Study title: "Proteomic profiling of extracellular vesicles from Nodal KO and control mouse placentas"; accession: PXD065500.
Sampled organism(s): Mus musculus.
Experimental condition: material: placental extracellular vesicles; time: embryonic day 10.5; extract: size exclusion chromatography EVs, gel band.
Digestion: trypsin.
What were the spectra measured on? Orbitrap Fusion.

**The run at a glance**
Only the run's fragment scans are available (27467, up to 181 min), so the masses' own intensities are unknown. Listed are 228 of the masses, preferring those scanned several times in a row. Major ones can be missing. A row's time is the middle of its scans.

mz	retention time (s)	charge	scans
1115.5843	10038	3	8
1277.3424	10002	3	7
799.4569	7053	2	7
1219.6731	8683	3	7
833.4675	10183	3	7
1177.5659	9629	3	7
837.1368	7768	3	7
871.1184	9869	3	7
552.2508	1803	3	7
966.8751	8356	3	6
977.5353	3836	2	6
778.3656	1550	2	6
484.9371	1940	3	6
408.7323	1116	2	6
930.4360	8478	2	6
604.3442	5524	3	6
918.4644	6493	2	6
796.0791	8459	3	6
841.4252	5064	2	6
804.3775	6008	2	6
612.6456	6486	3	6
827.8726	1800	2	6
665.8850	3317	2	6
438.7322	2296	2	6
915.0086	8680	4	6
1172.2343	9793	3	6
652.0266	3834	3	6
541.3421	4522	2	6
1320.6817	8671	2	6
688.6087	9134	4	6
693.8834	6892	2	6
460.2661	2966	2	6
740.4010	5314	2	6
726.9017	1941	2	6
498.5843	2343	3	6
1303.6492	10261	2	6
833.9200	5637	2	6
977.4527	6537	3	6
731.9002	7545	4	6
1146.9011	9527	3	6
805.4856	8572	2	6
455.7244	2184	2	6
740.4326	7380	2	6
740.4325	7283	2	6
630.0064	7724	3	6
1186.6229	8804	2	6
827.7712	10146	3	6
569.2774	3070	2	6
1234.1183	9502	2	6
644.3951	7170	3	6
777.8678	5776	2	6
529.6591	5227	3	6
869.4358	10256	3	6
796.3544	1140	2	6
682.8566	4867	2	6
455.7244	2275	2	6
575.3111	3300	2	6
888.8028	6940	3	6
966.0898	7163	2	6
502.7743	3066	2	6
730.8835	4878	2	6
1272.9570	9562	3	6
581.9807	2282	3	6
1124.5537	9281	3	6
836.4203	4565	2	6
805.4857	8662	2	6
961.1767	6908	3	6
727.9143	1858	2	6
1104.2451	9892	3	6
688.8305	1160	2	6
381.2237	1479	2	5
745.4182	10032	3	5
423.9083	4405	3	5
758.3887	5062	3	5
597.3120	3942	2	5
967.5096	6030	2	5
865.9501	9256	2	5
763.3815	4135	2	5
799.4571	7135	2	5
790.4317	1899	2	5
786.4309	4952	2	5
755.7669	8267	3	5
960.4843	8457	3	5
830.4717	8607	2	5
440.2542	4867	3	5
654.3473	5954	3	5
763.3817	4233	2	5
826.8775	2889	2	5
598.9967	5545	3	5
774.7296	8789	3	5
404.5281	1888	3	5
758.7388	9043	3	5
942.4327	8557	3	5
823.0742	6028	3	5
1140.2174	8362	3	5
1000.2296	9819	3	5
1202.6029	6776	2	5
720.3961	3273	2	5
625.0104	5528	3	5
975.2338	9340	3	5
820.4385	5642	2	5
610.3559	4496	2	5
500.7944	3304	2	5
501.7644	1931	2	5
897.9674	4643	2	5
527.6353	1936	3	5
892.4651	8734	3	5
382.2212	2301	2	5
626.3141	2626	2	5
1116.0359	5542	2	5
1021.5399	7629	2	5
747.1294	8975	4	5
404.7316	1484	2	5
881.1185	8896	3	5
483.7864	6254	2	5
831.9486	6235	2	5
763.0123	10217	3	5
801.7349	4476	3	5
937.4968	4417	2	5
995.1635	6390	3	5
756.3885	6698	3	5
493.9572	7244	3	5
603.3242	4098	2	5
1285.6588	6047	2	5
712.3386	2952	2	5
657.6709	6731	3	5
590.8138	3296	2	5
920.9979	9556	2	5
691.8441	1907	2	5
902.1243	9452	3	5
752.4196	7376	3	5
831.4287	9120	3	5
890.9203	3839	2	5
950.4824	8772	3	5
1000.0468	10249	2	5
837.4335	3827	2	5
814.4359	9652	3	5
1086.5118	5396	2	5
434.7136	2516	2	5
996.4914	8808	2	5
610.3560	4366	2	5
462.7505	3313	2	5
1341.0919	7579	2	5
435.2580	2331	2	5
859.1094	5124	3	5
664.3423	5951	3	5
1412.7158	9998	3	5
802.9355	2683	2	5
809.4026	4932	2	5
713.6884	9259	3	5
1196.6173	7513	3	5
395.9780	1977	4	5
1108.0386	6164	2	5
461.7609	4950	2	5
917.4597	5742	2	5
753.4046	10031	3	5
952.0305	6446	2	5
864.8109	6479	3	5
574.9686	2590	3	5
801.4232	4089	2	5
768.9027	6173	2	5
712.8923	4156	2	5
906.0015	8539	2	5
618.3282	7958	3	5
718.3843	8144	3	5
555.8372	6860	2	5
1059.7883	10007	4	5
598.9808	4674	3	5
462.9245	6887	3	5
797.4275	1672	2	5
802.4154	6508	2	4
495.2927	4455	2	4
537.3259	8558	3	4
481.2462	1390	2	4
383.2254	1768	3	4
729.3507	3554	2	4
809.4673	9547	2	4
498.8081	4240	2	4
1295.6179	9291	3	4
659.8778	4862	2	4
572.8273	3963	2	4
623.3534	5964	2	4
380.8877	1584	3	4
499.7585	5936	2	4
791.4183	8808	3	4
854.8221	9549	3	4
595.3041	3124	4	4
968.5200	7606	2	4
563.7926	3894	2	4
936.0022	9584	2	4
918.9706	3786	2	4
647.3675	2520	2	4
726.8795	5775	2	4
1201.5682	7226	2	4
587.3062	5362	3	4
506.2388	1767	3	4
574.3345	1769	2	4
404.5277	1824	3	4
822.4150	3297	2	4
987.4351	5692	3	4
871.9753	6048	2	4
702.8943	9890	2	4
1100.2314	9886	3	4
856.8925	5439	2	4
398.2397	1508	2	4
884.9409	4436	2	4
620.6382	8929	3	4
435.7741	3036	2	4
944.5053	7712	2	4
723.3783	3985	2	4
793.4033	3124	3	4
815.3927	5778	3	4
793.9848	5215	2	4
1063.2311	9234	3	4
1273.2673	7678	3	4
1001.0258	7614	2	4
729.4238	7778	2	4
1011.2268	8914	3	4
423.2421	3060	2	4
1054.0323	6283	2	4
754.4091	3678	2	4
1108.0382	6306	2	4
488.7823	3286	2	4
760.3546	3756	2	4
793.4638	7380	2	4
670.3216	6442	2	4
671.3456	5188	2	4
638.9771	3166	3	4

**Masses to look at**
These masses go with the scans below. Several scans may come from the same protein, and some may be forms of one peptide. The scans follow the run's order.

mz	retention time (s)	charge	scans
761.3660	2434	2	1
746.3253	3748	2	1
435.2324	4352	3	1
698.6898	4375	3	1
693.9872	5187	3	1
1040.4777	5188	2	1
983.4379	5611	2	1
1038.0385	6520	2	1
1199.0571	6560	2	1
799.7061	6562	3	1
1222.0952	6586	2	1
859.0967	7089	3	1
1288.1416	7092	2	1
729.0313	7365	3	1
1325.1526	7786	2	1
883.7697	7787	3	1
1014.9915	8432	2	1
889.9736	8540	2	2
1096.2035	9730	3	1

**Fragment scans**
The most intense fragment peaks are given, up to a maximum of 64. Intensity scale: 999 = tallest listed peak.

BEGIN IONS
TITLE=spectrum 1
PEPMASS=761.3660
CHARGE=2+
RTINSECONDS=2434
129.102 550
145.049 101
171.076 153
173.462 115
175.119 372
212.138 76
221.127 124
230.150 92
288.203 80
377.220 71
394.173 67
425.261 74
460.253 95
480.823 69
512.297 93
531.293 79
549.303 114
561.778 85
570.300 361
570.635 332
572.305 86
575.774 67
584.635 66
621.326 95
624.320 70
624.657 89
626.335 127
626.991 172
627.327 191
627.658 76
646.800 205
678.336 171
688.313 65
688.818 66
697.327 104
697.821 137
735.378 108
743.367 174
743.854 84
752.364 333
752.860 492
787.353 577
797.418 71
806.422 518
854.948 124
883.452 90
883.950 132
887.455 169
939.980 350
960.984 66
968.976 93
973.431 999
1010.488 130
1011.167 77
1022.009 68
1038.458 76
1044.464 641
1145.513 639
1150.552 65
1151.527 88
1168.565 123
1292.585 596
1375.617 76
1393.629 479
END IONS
What each peak is: [(175.119, "y1"), (288.203, "y2"), (425.261, "y3"), (512.297, "y4"), (626.335, "y5"), (787.353, "y6"), (394.173, "y6^2+"), (973.431, "y7"), (1044.464, "y8"), (1145.513, "y9"), (1292.585, "y10"), (646.800, "y10^2+"), (1393.629, "y11"), (697.327, "y11^2+"), (230.150, "b2"), (377.220, "b3"), (549.303, "b5"), (735.378, "b6"), (1375.617, "y11-H2O"), (688.313, "y11-H2O^2+"), (212.138, "b2-H2O"), (460.253, "b4-H2O"), (531.293, "b5-H2O"), (752.364, "prec-H2O^2+"), (752.860, "prec-NH3^2+"), (688.818, "y11-H2O^2+ isotope"), (697.821, "y11^2+ isotope")]
First choice: KTFTAWC[+58.0055]NSHLR
Conf.: highly likely, 90%

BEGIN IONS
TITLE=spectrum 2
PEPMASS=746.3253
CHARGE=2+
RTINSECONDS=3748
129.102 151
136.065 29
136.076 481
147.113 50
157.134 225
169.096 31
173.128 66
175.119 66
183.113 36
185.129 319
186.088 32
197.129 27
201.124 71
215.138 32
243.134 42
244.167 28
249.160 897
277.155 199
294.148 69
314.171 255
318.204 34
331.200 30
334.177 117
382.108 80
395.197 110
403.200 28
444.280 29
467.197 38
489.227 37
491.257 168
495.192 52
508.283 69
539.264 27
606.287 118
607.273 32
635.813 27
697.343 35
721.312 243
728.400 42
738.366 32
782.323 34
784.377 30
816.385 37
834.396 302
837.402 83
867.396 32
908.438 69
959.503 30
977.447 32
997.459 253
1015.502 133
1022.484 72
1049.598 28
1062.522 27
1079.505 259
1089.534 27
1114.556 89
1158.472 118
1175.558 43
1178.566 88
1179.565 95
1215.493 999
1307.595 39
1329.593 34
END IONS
What each peak is: [(175.119, "y1"), (491.257, "y4"), (606.287, "y5"), (721.312, "y6"), (834.396, "y7"), (997.459, "y8"), (1158.472, "y9"), (1215.493, "y10"), (277.155, "b2"), (334.177, "b3"), (495.192, "b4"), (816.385, "y7-H2O"), (249.160, "a2"), (467.197, "a4"), (382.108, "internal-GC[+58.0055]Y"), (136.076, "immonium Y")]
First choice: YIGC[+58.0055]YLDDTQSR
Conf.: highly likely, 90%

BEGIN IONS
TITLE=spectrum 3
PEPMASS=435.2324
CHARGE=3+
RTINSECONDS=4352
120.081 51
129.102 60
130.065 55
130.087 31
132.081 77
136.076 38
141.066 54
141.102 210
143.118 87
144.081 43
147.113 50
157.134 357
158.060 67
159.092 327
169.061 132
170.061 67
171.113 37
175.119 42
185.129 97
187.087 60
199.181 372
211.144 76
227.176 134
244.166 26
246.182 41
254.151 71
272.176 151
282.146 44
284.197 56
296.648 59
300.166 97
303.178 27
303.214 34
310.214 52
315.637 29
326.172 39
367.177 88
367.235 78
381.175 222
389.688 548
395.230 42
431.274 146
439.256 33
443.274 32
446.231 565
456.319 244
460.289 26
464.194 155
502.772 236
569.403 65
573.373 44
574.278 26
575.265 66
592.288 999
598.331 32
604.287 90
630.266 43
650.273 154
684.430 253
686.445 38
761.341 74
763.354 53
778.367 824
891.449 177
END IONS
What each peak is: [(147.113, "y1"), (303.214, "y2"), (431.274, "y3"), (592.288, "y4"), (296.648, "y4^2+"), (778.367, "y5"), (389.688, "y5^2+"), (891.449, "y6"), (446.231, "y6^2+"), (502.772, "y7^2+"), (129.102, "y1-H2O"), (130.087, "y1-NH3"), (574.278, "y4-H2O"), (575.265, "y4-NH3"), (761.341, "y5-NH3"), (381.175, "y5-NH3^2+"), (169.061, "b2-H2O"), (282.146, "b3-H2O"), (395.230, "b4-H2O"), (143.118, "internal-GL-CO"), (171.113, "internal-GL"), (199.181, "internal-LL-CO"), (227.176, "internal-LL"), (272.176, "internal-LW-CO"), (284.197, "internal-GLL"), (300.166, "internal-LW"), (159.092, "immonium W")]
First choice: EGLLLWC[+58.0055]QRK
Conf.: highly likely, 90%

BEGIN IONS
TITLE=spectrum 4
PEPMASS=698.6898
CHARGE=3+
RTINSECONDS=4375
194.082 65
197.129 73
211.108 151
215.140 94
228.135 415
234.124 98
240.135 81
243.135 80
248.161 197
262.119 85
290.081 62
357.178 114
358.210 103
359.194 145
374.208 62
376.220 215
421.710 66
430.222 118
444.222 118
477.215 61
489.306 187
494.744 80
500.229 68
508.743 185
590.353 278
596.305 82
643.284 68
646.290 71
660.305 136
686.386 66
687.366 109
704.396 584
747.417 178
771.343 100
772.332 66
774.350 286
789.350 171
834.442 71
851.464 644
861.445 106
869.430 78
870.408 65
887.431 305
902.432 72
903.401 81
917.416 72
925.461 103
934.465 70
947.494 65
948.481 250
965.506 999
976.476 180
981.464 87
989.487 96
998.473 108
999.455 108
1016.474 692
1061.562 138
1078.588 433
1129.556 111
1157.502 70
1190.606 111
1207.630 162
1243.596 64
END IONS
What each peak is: [(248.161, "y2"), (376.220, "y3"), (489.306, "y4"), (590.353, "y5"), (704.396, "y6"), (851.464, "y7"), (965.506, "y8"), (1078.588, "y9"), (1207.630, "y10"), (228.135, "b2"), (357.178, "b3"), (646.290, "b5"), (774.350, "b6"), (887.431, "b7"), (444.222, "b7^2+"), (1016.474, "b8"), (508.743, "b8^2+"), (1129.556, "b9"), (1243.596, "b10"), (358.210, "y3-H2O"), (359.194, "y3-NH3"), (686.386, "y6-H2O"), (687.366, "y6-NH3"), (834.442, "y7-NH3"), (947.494, "y8-H2O"), (948.481, "y8-NH3"), (1061.562, "y9-NH3"), (1190.606, "y10-NH3"), (925.461, "y15-NH3^2+"), (989.487, "y16-NH3^2+"), (211.108, "b2-NH3"), (870.408, "b7-NH3"), (998.473, "b8-H2O"), (999.455, "b8-NH3"), (500.229, "b8-NH3^2+"), (197.129, "internal-TL-H2O"), (215.140, "internal-TL"), (234.124, "internal-NF-CO"), (243.135, "internal-LE"), (262.119, "internal-NF"), (290.081, "internal-C[+58.0055]Q"), (477.215, "internal-NFNT")]
First choice: VQEKC[+58.0055]QLEINFNTLQTK
Conf.: highly likely, 90%

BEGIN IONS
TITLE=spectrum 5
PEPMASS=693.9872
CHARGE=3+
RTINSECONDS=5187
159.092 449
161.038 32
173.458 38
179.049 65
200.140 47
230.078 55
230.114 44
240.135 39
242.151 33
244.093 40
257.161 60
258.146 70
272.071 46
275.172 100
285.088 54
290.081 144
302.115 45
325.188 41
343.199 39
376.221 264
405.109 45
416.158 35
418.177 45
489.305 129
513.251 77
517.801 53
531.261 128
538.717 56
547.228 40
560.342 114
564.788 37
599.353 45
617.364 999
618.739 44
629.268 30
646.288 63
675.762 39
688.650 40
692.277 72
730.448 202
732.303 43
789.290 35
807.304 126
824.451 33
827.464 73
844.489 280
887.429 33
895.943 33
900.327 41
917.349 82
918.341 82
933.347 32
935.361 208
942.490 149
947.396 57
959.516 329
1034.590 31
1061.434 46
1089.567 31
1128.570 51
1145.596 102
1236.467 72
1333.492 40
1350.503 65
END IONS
What each peak is: [(275.172, "y2"), (376.221, "y3"), (489.305, "y4"), (560.342, "y5"), (617.364, "y6"), (730.448, "y7"), (844.489, "y8"), (959.516, "y9"), (1145.596, "y10"), (895.943, "y15^2+"), (290.081, "b2"), (418.177, "b3"), (531.261, "b4"), (692.277, "b5"), (807.304, "b6"), (935.361, "b7"), (1236.467, "b9"), (618.739, "b9^2+"), (1350.503, "b10"), (675.762, "b10^2+"), (732.303, "b11^2+"), (257.161, "y2-H2O"), (258.146, "y2-NH3"), (599.353, "y6-H2O"), (827.464, "y8-NH3"), (942.490, "y9-NH3"), (1128.570, "y10-NH3"), (564.788, "y10-NH3^2+"), (887.429, "y15-NH3^2+"), (272.071, "b2-H2O"), (513.251, "b4-H2O"), (789.290, "b6-H2O"), (917.349, "b7-H2O"), (918.341, "b7-NH3"), (1333.492, "b10-NH3"), (230.078, "internal-DN"), (230.114, "internal-TQ"), (242.151, "internal-LGA"), (244.093, "internal-DQ"), (302.115, "internal-WD"), (325.188, "internal-LTQ-H2O"), (343.199, "internal-LTQ"), (405.109, "internal-C[+58.0055]DQ"), (416.158, "internal-WDN"), (159.092, "immonium W")]
First choice: C[+58.0055]QKIC[+58.0055]DQWDNLGALTQK
Conf.: highly likely, 90%

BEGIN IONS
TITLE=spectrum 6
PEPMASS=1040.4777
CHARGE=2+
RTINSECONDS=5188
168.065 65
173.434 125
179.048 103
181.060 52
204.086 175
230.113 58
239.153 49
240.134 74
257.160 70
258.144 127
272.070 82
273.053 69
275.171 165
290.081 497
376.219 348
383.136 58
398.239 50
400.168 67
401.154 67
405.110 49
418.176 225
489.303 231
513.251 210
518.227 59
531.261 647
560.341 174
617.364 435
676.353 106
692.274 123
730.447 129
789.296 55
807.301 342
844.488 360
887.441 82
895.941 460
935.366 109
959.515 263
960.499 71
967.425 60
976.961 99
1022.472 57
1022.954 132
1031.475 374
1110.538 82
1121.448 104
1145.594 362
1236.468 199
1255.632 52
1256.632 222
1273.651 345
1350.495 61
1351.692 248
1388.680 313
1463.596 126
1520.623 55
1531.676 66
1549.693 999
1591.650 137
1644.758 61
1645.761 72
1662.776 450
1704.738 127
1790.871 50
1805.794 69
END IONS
The same neutral mass as scan 5, at another charge and at about the same time. The peaks in common include scan 5's y4, y5, y6, y7, y8, y9, y10 and y15^2+.
What each peak is: [(275.171, "y2"), (376.219, "y3"), (489.303, "y4"), (560.341, "y5"), (617.364, "y6"), (730.447, "y7"), (844.488, "y8"), (959.515, "y9"), (1145.594, "y10"), (1273.651, "y11"), (1388.680, "y12"), (1549.693, "y13"), (1662.776, "y14"), (1790.871, "y15"), (895.941, "y15^2+"), (290.081, "b2"), (418.176, "b3"), (531.261, "b4"), (692.274, "b5"), (807.301, "b6"), (935.366, "b7"), (1121.448, "b8"), (1236.468, "b9"), (1463.596, "b11"), (1520.623, "b12"), (1591.650, "b13"), (1704.738, "b14"), (1805.794, "b15"), (967.425, "b16^2+"), (257.160, "y2-H2O"), (258.144, "y2-NH3"), (1255.632, "y11-H2O"), (1256.632, "y11-NH3"), (1531.676, "y13-H2O"), (1644.758, "y14-H2O"), (1645.761, "y14-NH3"), (272.070, "b2-H2O"), (273.053, "b2-NH3"), (400.168, "b3-H2O"), (401.154, "b3-NH3"), (513.251, "b4-H2O"), (789.296, "b6-H2O"), (1031.475, "prec-H2O^2+"), (230.113, "internal-TQ"), (405.110, "internal-C[+58.0055]DQ"), (518.227, "internal-KIC[+58.0055]D")]
First choice: C[+58.0055]QKIC[+58.0055]DQWDNLGALTQK
Conf.: highly likely, 90%

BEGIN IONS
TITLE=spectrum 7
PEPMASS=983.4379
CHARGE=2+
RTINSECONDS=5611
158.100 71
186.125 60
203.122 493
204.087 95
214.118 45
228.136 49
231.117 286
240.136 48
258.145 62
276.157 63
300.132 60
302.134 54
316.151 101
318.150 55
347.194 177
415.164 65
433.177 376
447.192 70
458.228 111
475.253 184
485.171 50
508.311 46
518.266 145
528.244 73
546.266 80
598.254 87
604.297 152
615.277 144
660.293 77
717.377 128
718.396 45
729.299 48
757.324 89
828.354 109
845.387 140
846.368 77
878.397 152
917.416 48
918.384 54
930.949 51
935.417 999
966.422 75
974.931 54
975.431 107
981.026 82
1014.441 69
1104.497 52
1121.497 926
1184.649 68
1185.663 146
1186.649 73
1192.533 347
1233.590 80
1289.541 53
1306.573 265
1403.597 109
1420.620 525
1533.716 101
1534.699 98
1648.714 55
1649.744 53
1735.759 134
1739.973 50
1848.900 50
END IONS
What each peak is: [(276.157, "y2"), (347.194, "y3"), (475.253, "y4"), (604.297, "y5"), (717.377, "y6"), (878.397, "y7"), (935.417, "y8"), (1121.497, "y9"), (1192.533, "y10"), (1306.573, "y11"), (1420.620, "y12"), (1533.716, "y13"), (1648.714, "y14"), (1735.759, "y15"), (231.117, "b2"), (318.150, "b3"), (433.177, "b4"), (546.266, "b5"), (845.387, "b8"), (258.145, "y2-H2O"), (458.228, "y4-NH3"), (917.416, "y8-H2O"), (918.384, "y8-NH3"), (1289.541, "y11-NH3"), (1403.597, "y12-NH3"), (415.164, "b4-H2O"), (528.244, "b5-H2O"), (757.324, "b7-NH3"), (828.354, "b8-NH3"), (1014.441, "b9-NH3"), (203.122, "a2"), (518.266, "a5"), (974.931, "prec-NH3^2+"), (228.136, "internal-IN"), (300.132, "internal-NNA"), (302.134, "internal-VSD"), (316.151, "internal-SDI"), (975.431, "prec-NH3^2+ isotope"), (1534.699, "y13 isotope"), (1649.744, "y14 isotope")]
First choice: MVSDINNAWGC[+58.0055]LEQAEK
Conf.: highly likely, 90%

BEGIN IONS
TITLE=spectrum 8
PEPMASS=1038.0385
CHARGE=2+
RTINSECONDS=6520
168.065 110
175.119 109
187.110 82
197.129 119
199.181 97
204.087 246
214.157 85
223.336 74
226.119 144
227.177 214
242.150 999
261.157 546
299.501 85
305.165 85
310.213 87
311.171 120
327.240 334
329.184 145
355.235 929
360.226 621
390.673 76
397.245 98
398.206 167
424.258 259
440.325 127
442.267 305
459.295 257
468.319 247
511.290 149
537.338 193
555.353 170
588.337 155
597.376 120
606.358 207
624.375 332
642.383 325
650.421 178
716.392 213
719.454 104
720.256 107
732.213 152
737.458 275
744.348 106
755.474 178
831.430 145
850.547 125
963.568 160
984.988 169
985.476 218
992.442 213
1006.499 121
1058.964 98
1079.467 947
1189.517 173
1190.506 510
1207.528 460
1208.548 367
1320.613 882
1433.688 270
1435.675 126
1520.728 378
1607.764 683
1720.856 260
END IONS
What each peak is: [(261.157, "y2"), (360.226, "y3"), (459.295, "y4"), (588.337, "y5"), (716.392, "y6"), (831.430, "y7"), (992.442, "y8"), (1079.467, "y9"), (1207.528, "y10"), (1320.613, "y11"), (1433.688, "y12"), (1520.728, "y13"), (1607.764, "y14"), (1720.856, "y15"), (242.150, "b3"), (355.235, "b4"), (468.319, "b5"), (555.353, "b6"), (642.383, "b7"), (755.474, "b8"), (442.267, "y4-NH3"), (1189.517, "y10-H2O"), (1190.506, "y10-NH3"), (537.338, "b6-H2O"), (624.375, "b7-H2O"), (737.458, "b8-H2O"), (850.547, "b9-H2O"), (214.157, "a3"), (327.240, "a4"), (440.325, "a5"), (199.181, "internal-II-CO"), (227.177, "internal-II"), (311.171, "internal-LQS-H2O"), (329.184, "internal-LQS"), (1208.548, "y10 isotope")]
First choice: GAIILSSLLQSC[+58.0055]DQEVVNK
Conf.: highly likely, 90%

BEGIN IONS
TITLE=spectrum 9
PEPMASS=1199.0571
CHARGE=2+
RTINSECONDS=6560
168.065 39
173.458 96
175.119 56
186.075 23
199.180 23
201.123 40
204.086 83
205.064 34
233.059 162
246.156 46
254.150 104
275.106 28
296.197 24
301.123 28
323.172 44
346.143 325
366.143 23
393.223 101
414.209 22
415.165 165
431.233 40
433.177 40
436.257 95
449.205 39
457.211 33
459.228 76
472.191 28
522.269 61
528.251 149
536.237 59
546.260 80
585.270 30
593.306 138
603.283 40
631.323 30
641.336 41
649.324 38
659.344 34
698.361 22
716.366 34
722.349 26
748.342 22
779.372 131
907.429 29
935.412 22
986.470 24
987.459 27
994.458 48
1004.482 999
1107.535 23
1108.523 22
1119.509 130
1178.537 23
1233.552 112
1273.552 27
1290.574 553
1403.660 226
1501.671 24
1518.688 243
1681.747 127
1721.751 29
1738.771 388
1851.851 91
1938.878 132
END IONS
What each peak is: [(175.119, "y1"), (246.156, "y2"), (393.223, "y3"), (522.269, "y4"), (593.306, "y5"), (722.349, "y6"), (779.372, "y7"), (907.429, "y8"), (1004.482, "y9"), (1119.509, "y10"), (1233.552, "y11"), (1290.574, "y12"), (1403.660, "y13"), (1518.688, "y14"), (1681.747, "y15"), (1738.771, "y16"), (1851.851, "y17"), (1938.878, "y18"), (233.059, "b2"), (346.143, "b3"), (459.228, "b4"), (546.260, "b5"), (659.344, "b6"), (716.366, "b7"), (994.458, "b9"), (1107.535, "b10"), (986.470, "y9-H2O"), (987.459, "y9-NH3"), (1273.552, "y12-NH3"), (1501.671, "y14-NH3"), (1721.751, "y16-NH3"), (528.251, "b5-H2O"), (641.336, "b6-H2O"), (698.361, "b7-H2O"), (205.064, "a2"), (431.233, "a4"), (201.123, "internal-IS"), (275.106, "internal-C[+58.0055]L"), (449.205, "internal-LGYD"), (1108.523, "b10 isotope")]
First choice: AC[+58.0055]LISLGYDIGNDPQGEAEFAR
Conf.: highly likely, 90%

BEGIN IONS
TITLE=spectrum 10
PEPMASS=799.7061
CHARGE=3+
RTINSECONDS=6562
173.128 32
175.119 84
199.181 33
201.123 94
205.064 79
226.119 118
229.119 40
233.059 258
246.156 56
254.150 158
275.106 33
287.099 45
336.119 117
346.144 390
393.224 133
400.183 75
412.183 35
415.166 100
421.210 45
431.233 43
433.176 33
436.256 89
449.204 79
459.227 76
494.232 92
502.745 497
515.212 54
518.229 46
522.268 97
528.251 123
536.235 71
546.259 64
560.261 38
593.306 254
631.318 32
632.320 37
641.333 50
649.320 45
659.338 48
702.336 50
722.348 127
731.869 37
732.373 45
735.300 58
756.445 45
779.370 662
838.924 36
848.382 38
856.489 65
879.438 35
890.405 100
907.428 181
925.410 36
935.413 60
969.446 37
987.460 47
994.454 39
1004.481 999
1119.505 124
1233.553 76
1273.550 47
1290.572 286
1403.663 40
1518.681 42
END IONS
The same neutral mass as scan 9, in a different charge state and at about the same time. Recurring here: scan 9's y7, y8, y9, y10, y11, y12, y13 and y14.
What each peak is: [(175.119, "y1"), (246.156, "y2"), (393.224, "y3"), (522.268, "y4"), (593.306, "y5"), (722.348, "y6"), (779.370, "y7"), (907.428, "y8"), (1004.481, "y9"), (502.745, "y9^2+"), (1119.505, "y10"), (560.261, "y10^2+"), (1233.553, "y11"), (1290.572, "y12"), (1403.663, "y13"), (702.336, "y13^2+"), (1518.681, "y14"), (233.059, "b2"), (346.144, "b3"), (459.227, "b4"), (546.259, "b5"), (659.338, "b6"), (879.438, "b8"), (994.454, "b9"), (890.405, "y8-NH3"), (987.460, "y9-NH3"), (494.232, "y9-NH3^2+"), (1273.550, "y12-NH3"), (528.251, "b5-H2O"), (641.333, "b6-H2O"), (205.064, "a2"), (431.233, "a4"), (173.128, "internal-IS-CO"), (201.123, "internal-IS"), (226.119, "internal-PQ"), (229.119, "internal-DI"), (275.106, "internal-C[+58.0055]L"), (287.099, "internal-GND"), (336.119, "internal-GYD"), (400.183, "internal-DIGN"), (412.183, "internal-PQGE"), (421.210, "internal-SLGY"), (449.204, "internal-LGYD")]
First choice: AC[+58.0055]LISLGYDIGNDPQGEAEFAR
Conf.: highly likely, 90%

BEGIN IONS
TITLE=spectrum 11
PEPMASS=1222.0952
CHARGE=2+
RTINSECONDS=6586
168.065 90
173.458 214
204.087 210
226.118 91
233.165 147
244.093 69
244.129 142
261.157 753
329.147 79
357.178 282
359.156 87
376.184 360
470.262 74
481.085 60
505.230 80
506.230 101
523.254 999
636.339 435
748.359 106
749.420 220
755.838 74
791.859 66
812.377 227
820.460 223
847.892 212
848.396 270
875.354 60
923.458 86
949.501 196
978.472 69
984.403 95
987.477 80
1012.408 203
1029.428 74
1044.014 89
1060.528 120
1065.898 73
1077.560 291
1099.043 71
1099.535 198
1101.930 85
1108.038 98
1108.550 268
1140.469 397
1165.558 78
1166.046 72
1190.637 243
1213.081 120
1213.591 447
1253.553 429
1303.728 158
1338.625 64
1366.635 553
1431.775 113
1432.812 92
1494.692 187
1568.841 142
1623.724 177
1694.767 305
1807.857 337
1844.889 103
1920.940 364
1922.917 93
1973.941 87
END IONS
What each peak is: [(261.157, "y2"), (376.184, "y3"), (523.254, "y4"), (636.339, "y5"), (749.420, "y6"), (820.460, "y7"), (949.501, "y8"), (1077.560, "y9"), (1190.637, "y10"), (1303.728, "y11"), (1431.775, "y12"), (1568.841, "y13"), (1844.889, "y15"), (1973.941, "y16"), (987.477, "y16^2+"), (1044.014, "y17^2+"), (1108.038, "y18^2+"), (1165.558, "y19^2+"), (357.178, "b3"), (470.262, "b4"), (875.354, "b7"), (1012.408, "b8"), (1140.469, "b9"), (1253.553, "b10"), (1366.635, "b11"), (1494.692, "b12"), (1623.724, "b13"), (812.377, "b13^2+"), (1694.767, "b14"), (847.892, "b14^2+"), (1807.857, "b15"), (1920.940, "b16"), (244.129, "y2-NH3"), (359.156, "y3-NH3"), (506.230, "y4-NH3"), (1060.528, "y9-NH3"), (978.472, "y16-H2O^2+"), (1099.043, "y18-H2O^2+"), (1099.535, "y18-NH3^2+"), (984.403, "a8"), (1338.625, "a11"), (1213.081, "prec-H2O^2+"), (1213.591, "prec-NH3^2+"), (244.093, "internal-DQ"), (329.147, "internal-QEA"), (848.396, "b14^2+ isotope"), (1166.046, "y19^2+ isotope")]
First choice: IDQLEC[+58.0055]DHQLIQEALIFDNK
Conf.: highly likely, 90%

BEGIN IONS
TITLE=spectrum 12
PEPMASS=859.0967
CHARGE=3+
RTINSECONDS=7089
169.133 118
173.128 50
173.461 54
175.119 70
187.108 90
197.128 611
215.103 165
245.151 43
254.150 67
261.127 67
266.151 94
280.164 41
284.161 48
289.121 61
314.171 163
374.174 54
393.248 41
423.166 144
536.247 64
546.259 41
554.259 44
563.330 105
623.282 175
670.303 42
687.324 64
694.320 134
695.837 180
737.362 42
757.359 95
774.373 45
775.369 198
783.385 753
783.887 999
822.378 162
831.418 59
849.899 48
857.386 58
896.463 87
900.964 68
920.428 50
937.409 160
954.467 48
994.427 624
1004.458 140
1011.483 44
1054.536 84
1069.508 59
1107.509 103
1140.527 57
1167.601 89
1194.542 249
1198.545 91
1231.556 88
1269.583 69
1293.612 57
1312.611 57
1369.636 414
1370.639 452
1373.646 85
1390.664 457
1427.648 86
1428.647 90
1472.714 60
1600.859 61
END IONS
What each peak is: [(175.119, "y1"), (423.166, "y3"), (536.247, "y4"), (623.282, "y5"), (694.320, "y6"), (822.378, "y7"), (937.409, "y8"), (994.427, "y9"), (1107.509, "y10"), (554.259, "y10^2+"), (1194.542, "y11"), (1293.612, "y12"), (1390.664, "y13"), (695.837, "y13^2+"), (900.964, "y17^2+"), (215.103, "b2"), (314.171, "b3"), (546.259, "b5"), (775.369, "b7"), (1373.646, "y13-NH3"), (687.324, "y13-NH3^2+"), (757.359, "b7-H2O"), (1167.601, "b11-H2O"), (187.108, "a2"), (169.133, "internal-PV-CO"), (197.128, "internal-PV"), (266.151, "internal-PVS-H2O"), (284.161, "internal-PVS")]
First choice: DVVMTQTPLSLPVSLGDQASISC[+58.0055]R
Conf.: highly likely, 90%

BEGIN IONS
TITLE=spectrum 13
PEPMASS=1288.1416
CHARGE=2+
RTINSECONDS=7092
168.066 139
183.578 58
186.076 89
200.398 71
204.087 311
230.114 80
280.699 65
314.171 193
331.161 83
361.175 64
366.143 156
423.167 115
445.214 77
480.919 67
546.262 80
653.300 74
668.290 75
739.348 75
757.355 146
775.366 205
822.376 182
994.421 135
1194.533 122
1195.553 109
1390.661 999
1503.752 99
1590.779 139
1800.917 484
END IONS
The same neutral mass as scan 12, at another charge and at about the same time. The peaks in common include scan 12's b3, b5, b7, y3, y7, y9, y11 and y13.
What each peak is: [(423.167, "y3"), (822.376, "y7"), (994.421, "y9"), (1194.533, "y11"), (1390.661, "y13"), (1503.752, "y14"), (1590.779, "y15"), (1800.917, "y17"), (314.171, "b3"), (445.214, "b4"), (546.262, "b5"), (775.366, "b7"), (757.355, "b7-H2O"), (230.114, "internal-TQ"), (331.161, "internal-TQT"), (1195.553, "y11 isotope")]
First choice: DVVMTQTPLSLPVSLGDQASISC[+58.0055]R
Conf.: highly likely, 90%

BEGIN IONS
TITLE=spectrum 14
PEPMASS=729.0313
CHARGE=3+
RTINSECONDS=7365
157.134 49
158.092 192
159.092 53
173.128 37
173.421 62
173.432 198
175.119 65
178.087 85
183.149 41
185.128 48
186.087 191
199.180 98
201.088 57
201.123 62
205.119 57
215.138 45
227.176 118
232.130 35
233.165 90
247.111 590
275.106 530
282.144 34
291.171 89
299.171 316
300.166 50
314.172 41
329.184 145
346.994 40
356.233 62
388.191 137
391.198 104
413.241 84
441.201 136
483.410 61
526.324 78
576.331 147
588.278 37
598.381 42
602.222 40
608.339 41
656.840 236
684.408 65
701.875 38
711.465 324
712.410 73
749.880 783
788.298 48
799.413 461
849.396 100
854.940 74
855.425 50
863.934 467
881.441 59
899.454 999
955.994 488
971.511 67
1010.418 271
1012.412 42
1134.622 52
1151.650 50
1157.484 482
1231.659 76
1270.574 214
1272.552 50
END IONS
What each peak is: [(175.119, "y1"), (598.381, "y5"), (711.465, "y6"), (356.233, "y6^2+"), (1151.650, "y10"), (576.331, "y10^2+"), (656.840, "y11^2+"), (749.880, "y12^2+"), (799.413, "y13^2+"), (863.934, "y14^2+"), (899.454, "y15^2+"), (955.994, "y16^2+"), (275.106, "b2"), (388.191, "b3"), (158.092, "y1-NH3"), (1134.622, "y10-NH3"), (247.111, "a2"), (157.134, "internal-IA-CO"), (185.128, "internal-IA"), (199.180, "internal-LI-CO"), (201.088, "internal-AE"), (227.176, "internal-LI"), (314.172, "internal-IAE"), (413.241, "internal-IAEV"), (441.201, "internal-PEVD"), (159.092, "immonium W")]
First choice: C[+58.0055]LIAEVWC[+58.0055]PEVDLPGLRR
Conf.: highly likely, 90%

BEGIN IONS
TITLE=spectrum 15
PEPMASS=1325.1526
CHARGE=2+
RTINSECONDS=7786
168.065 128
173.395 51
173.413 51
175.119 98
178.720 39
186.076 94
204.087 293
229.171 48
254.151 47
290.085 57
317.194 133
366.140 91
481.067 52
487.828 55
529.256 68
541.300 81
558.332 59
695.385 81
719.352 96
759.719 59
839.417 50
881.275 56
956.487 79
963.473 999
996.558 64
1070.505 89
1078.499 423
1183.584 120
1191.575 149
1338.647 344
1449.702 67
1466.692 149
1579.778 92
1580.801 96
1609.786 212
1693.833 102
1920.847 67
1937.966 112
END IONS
What each peak is: [(175.119, "y1"), (317.194, "y3"), (558.332, "y5"), (719.352, "y6"), (963.473, "y8"), (1078.499, "y9"), (1191.575, "y10"), (1338.647, "y11"), (1466.692, "y12"), (1579.778, "y13"), (1693.833, "y14"), (541.300, "b6"), (956.487, "b10"), (1070.505, "b11"), (1183.584, "b12"), (1449.702, "y12-NH3"), (695.385, "b8-H2O"), (290.085, "internal-C[+58.0055]Q"), (1580.801, "y13 isotope")]
First choice: VGAAELTADQNLQFIDPFC[+58.0055]QIAAR
Conf.: highly likely, 90%

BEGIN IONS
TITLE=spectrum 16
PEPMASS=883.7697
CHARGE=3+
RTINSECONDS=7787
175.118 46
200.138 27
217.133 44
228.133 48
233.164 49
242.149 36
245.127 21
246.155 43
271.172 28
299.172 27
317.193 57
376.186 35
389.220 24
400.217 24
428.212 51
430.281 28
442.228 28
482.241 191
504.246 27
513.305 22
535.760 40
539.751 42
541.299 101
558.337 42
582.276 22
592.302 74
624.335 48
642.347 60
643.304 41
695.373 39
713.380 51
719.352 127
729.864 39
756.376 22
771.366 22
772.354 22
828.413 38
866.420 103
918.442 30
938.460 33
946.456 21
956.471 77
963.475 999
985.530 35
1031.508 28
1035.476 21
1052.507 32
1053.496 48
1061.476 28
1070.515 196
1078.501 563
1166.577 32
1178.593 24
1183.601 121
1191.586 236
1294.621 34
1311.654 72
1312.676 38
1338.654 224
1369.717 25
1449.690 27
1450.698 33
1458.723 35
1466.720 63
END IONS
Same neutral mass as scan 15, in a different charge state and at about the same time. The peaks in common include that scan's y3, y5, y6, y8, y9, y10, y11 and y12.
What each peak is: [(175.118, "y1"), (246.155, "y2"), (317.193, "y3"), (430.281, "y4"), (558.337, "y5"), (719.352, "y6"), (866.420, "y7"), (963.475, "y8"), (482.241, "y8^2+"), (1078.501, "y9"), (539.751, "y9^2+"), (1191.586, "y10"), (1338.654, "y11"), (1466.720, "y12"), (228.133, "b3"), (299.172, "b4"), (428.212, "b5"), (541.299, "b6"), (642.347, "b7"), (713.380, "b8"), (828.413, "b9"), (956.471, "b10"), (1070.515, "b11"), (1183.601, "b12"), (1311.654, "b13"), (1458.723, "b14"), (946.456, "y8-NH3"), (1061.476, "y9-NH3"), (1449.690, "y12-NH3"), (624.335, "b7-H2O"), (695.373, "b8-H2O"), (938.460, "b10-H2O"), (1052.507, "b11-H2O"), (1053.496, "b11-NH3"), (1166.577, "b12-NH3"), (1294.621, "b13-NH3"), (200.138, "a3"), (271.172, "a4"), (400.217, "a5"), (513.305, "a6"), (217.133, "internal-PF-CO"), (242.149, "internal-LQ"), (245.127, "internal-PF"), (376.186, "internal-FID"), (389.220, "internal-LQF"), (504.246, "internal-QFID"), (1312.676, "b13 isotope"), (1450.698, "y12-NH3 isotope")]
First choice: VGAAELTADQNLQFIDPFC[+58.0055]QIAAR
Conf.: highly likely, 90%

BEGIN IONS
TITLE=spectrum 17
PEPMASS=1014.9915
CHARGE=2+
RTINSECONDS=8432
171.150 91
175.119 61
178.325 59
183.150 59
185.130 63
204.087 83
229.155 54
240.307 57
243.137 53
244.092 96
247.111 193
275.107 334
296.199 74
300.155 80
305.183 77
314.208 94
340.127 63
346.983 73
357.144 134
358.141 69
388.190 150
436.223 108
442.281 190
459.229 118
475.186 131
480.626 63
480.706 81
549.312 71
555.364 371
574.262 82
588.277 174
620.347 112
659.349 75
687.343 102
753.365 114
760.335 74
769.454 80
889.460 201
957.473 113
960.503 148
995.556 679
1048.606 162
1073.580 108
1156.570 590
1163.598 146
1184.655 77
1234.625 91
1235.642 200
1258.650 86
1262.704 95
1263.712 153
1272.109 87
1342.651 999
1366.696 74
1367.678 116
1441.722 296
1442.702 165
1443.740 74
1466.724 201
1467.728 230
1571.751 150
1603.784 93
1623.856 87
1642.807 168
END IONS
Compared with scan 14, the neutral mass is about 156.10 Da lighter. The peaks in common include that scan's b2, b3 and y1. Moved by the same mass: that scan's y5 to 442.281 (y4 here), y6 to 555.364 (y5 here), y10 to 995.556 (y9 here).
What each peak is: [(175.119, "y1"), (442.281, "y4"), (555.364, "y5"), (769.454, "y7"), (995.556, "y9"), (1156.570, "y10"), (1342.651, "y11"), (1441.722, "y12"), (275.107, "b2"), (388.190, "b3"), (459.229, "b4"), (588.277, "b5"), (687.343, "b6"), (247.111, "a2"), (659.349, "a6"), (185.130, "internal-IA"), (300.155, "internal-AEV"), (1442.702, "y12 isotope")]
First choice: C[+58.0055]LIAEVWC[+58.0055]PEVDLPGLR
Conf.: highly likely, 90%
Likely co-fragmented peptide: LISLTDENALAGNEELTVK, 2+, precursor 1015.54. Ions: b3 314.208, y8 889.460, y9 960.503, y10 1073.580, y15 1603.784

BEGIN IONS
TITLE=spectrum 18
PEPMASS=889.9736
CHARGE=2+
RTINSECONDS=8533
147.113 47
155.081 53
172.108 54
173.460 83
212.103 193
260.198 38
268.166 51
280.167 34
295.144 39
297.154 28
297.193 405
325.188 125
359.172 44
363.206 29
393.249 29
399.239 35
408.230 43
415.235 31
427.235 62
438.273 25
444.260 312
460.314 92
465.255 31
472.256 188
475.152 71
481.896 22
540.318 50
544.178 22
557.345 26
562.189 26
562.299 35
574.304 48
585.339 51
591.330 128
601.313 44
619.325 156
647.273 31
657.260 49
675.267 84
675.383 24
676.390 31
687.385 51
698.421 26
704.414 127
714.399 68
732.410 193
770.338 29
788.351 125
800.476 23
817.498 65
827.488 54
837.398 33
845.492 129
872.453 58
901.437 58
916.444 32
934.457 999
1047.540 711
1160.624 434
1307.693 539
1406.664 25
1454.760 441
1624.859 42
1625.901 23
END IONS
What each peak is: [(147.113, "y1"), (260.198, "y2"), (460.314, "y4"), (676.390, "y6"), (837.398, "y7"), (934.457, "y8"), (1047.540, "y9"), (1160.624, "y10"), (1307.693, "y11"), (1454.760, "y12"), (1624.859, "y14"), (155.081, "b2"), (212.103, "b3"), (325.188, "b4"), (472.256, "b5"), (619.325, "b6"), (732.410, "b7"), (845.492, "b8"), (1406.664, "b13"), (916.444, "y8-H2O"), (601.313, "b6-H2O"), (714.399, "b7-H2O"), (827.488, "b8-H2O"), (297.193, "a4"), (444.260, "a5"), (591.330, "a6"), (704.414, "a7"), (817.498, "a8"), (268.166, "internal-PGL"), (295.144, "internal-FF"), (408.230, "internal-LFF"), (415.235, "internal-PGLF"), (465.255, "internal-GLFF"), (475.152, "internal-PC[+58.0055]TD"), (562.189, "internal-PC[+58.0055]TDS"), (562.299, "internal-PGLFF"), (675.267, "internal-PC[+58.0055]TDSL"), (675.383, "internal-PGLFFI")]
First choice: GPGLFFILPC[+58.0055]TDSLIK
Conf.: highly likely, 90%

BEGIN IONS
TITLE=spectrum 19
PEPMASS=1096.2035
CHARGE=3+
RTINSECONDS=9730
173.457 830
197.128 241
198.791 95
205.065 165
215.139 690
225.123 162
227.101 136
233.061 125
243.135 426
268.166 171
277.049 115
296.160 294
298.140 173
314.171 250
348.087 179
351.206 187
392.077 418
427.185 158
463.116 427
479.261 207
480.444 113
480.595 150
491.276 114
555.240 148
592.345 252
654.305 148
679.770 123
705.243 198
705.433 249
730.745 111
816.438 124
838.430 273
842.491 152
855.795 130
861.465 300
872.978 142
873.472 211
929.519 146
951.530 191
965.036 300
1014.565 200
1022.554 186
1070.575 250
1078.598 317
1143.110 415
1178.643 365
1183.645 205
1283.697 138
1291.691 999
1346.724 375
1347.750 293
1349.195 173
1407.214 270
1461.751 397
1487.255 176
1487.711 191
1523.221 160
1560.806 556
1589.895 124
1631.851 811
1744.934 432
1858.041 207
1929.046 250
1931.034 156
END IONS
What each peak is: [(351.206, "y3"), (479.261, "y4"), (592.345, "y5"), (705.433, "y6"), (842.491, "y7"), (1070.575, "y9"), (1183.645, "y10"), (1346.724, "y11"), (1461.751, "y12"), (1560.806, "y13"), (1631.851, "y14"), (816.438, "y14^2+"), (1744.934, "y15"), (872.978, "y15^2+"), (1858.041, "y16"), (929.519, "y16^2+"), (1929.046, "y17"), (965.036, "y17^2+"), (1014.565, "y18^2+"), (1078.598, "y19^2+"), (1143.110, "y20^2+"), (1178.643, "y21^2+"), (1291.691, "y23^2+"), (1349.195, "y24^2+"), (243.135, "b2"), (314.171, "b3"), (705.243, "b6"), (225.123, "b2-H2O"), (296.160, "b3-H2O"), (215.139, "a2"), (205.065, "internal-AC[+58.0055]-CO"), (227.101, "internal-PE"), (233.061, "internal-AC[+58.0055]"), (277.049, "internal-C[+58.0055]D"), (298.140, "internal-PEA"), (348.087, "internal-AC[+58.0055]D"), (392.077, "internal-C[+58.0055]DD"), (427.185, "internal-PEAE"), (463.116, "internal-AC[+58.0055]DD"), (555.240, "internal-PEAEQ"), (654.305, "internal-PEAEQV"), (873.472, "y15^2+ isotope")]
First choice: ELAC[+58.0055]DDPEAEQVALLAVDYLNNHLLQGFK
Conf.: highly likely, 90%

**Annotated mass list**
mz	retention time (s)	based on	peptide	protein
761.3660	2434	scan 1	KTFTAWC[+58.0055]NSHLR	Actn1 (or a close relative)
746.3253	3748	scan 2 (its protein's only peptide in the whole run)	YIGC[+58.0055]YLDDTQSR	Wscd2 (rests on one peptide)
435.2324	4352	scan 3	EGLLLWC[+58.0055]QRK	Actn1 (or a close relative)
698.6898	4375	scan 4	VQEKC[+58.0055]QLEINFNTLQTK	Actn1 (or a close relative)
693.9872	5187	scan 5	C[+58.0055]QKIC[+58.0055]DQWDNLGALTQK	Actn1
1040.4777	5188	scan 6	C[+58.0055]QKIC[+58.0055]DQWDNLGALTQK	Actn1
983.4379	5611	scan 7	MVSDINNAWGC[+58.0055]LEQAEK	Actn1
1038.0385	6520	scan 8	GAIILSSLLQSC[+58.0055]DQEVVNK	Pum3
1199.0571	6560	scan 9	AC[+58.0055]LISLGYDIGNDPQGEAEFAR	Actn1
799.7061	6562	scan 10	AC[+58.0055]LISLGYDIGNDPQGEAEFAR	Actn1
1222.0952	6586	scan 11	IDQLEC[+58.0055]DHQLIQEALIFDNK	Actn1
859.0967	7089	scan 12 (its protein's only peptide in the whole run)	DVVMTQTPLSLPVSLGDQASISC[+58.0055]R	Ig kappa chain V-II region 26-10 (P01631) (rests on one peptide)
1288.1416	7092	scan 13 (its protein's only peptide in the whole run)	DVVMTQTPLSLPVSLGDQASISC[+58.0055]R	Ig kappa chain V-II region 26-10 (P01631) (rests on one peptide)
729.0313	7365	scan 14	C[+58.0055]LIAEVWC[+58.0055]PEVDLPGLRR	Atp6v0a2
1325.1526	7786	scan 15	VGAAELTADQNLQFIDPFC[+58.0055]QIAAR	Rrp1
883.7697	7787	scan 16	VGAAELTADQNLQFIDPFC[+58.0055]QIAAR	Rrp1
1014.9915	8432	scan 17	C[+58.0055]LIAEVWC[+58.0055]PEVDLPGLR	Atp6v0a2
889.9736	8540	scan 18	GPGLFFILPC[+58.0055]TDSLIK	Stom
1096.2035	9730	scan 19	ELAC[+58.0055]DDPEAEQVALLAVDYLNNHLLQGFK	Ahsg

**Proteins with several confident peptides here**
- Scans 1, 3, 4, 5, 6, 7, 9, 10 and 11: 7 peptides of Alpha-actinin-1 (Actn1, Q7TPR4). These scans cover residues 35-46, 148-157, 328-344, 360-376, 476-492, 685-704 and 773-794 of its 892 residues. 3 of the peptides could also come from a close relative.
- Scans 14 and 17: 2 peptides of V-type proton ATPase 116 kDa subunit a 2 (Atp6v0a2, P15920). These scans cover residues 323-340 of its 856 residues.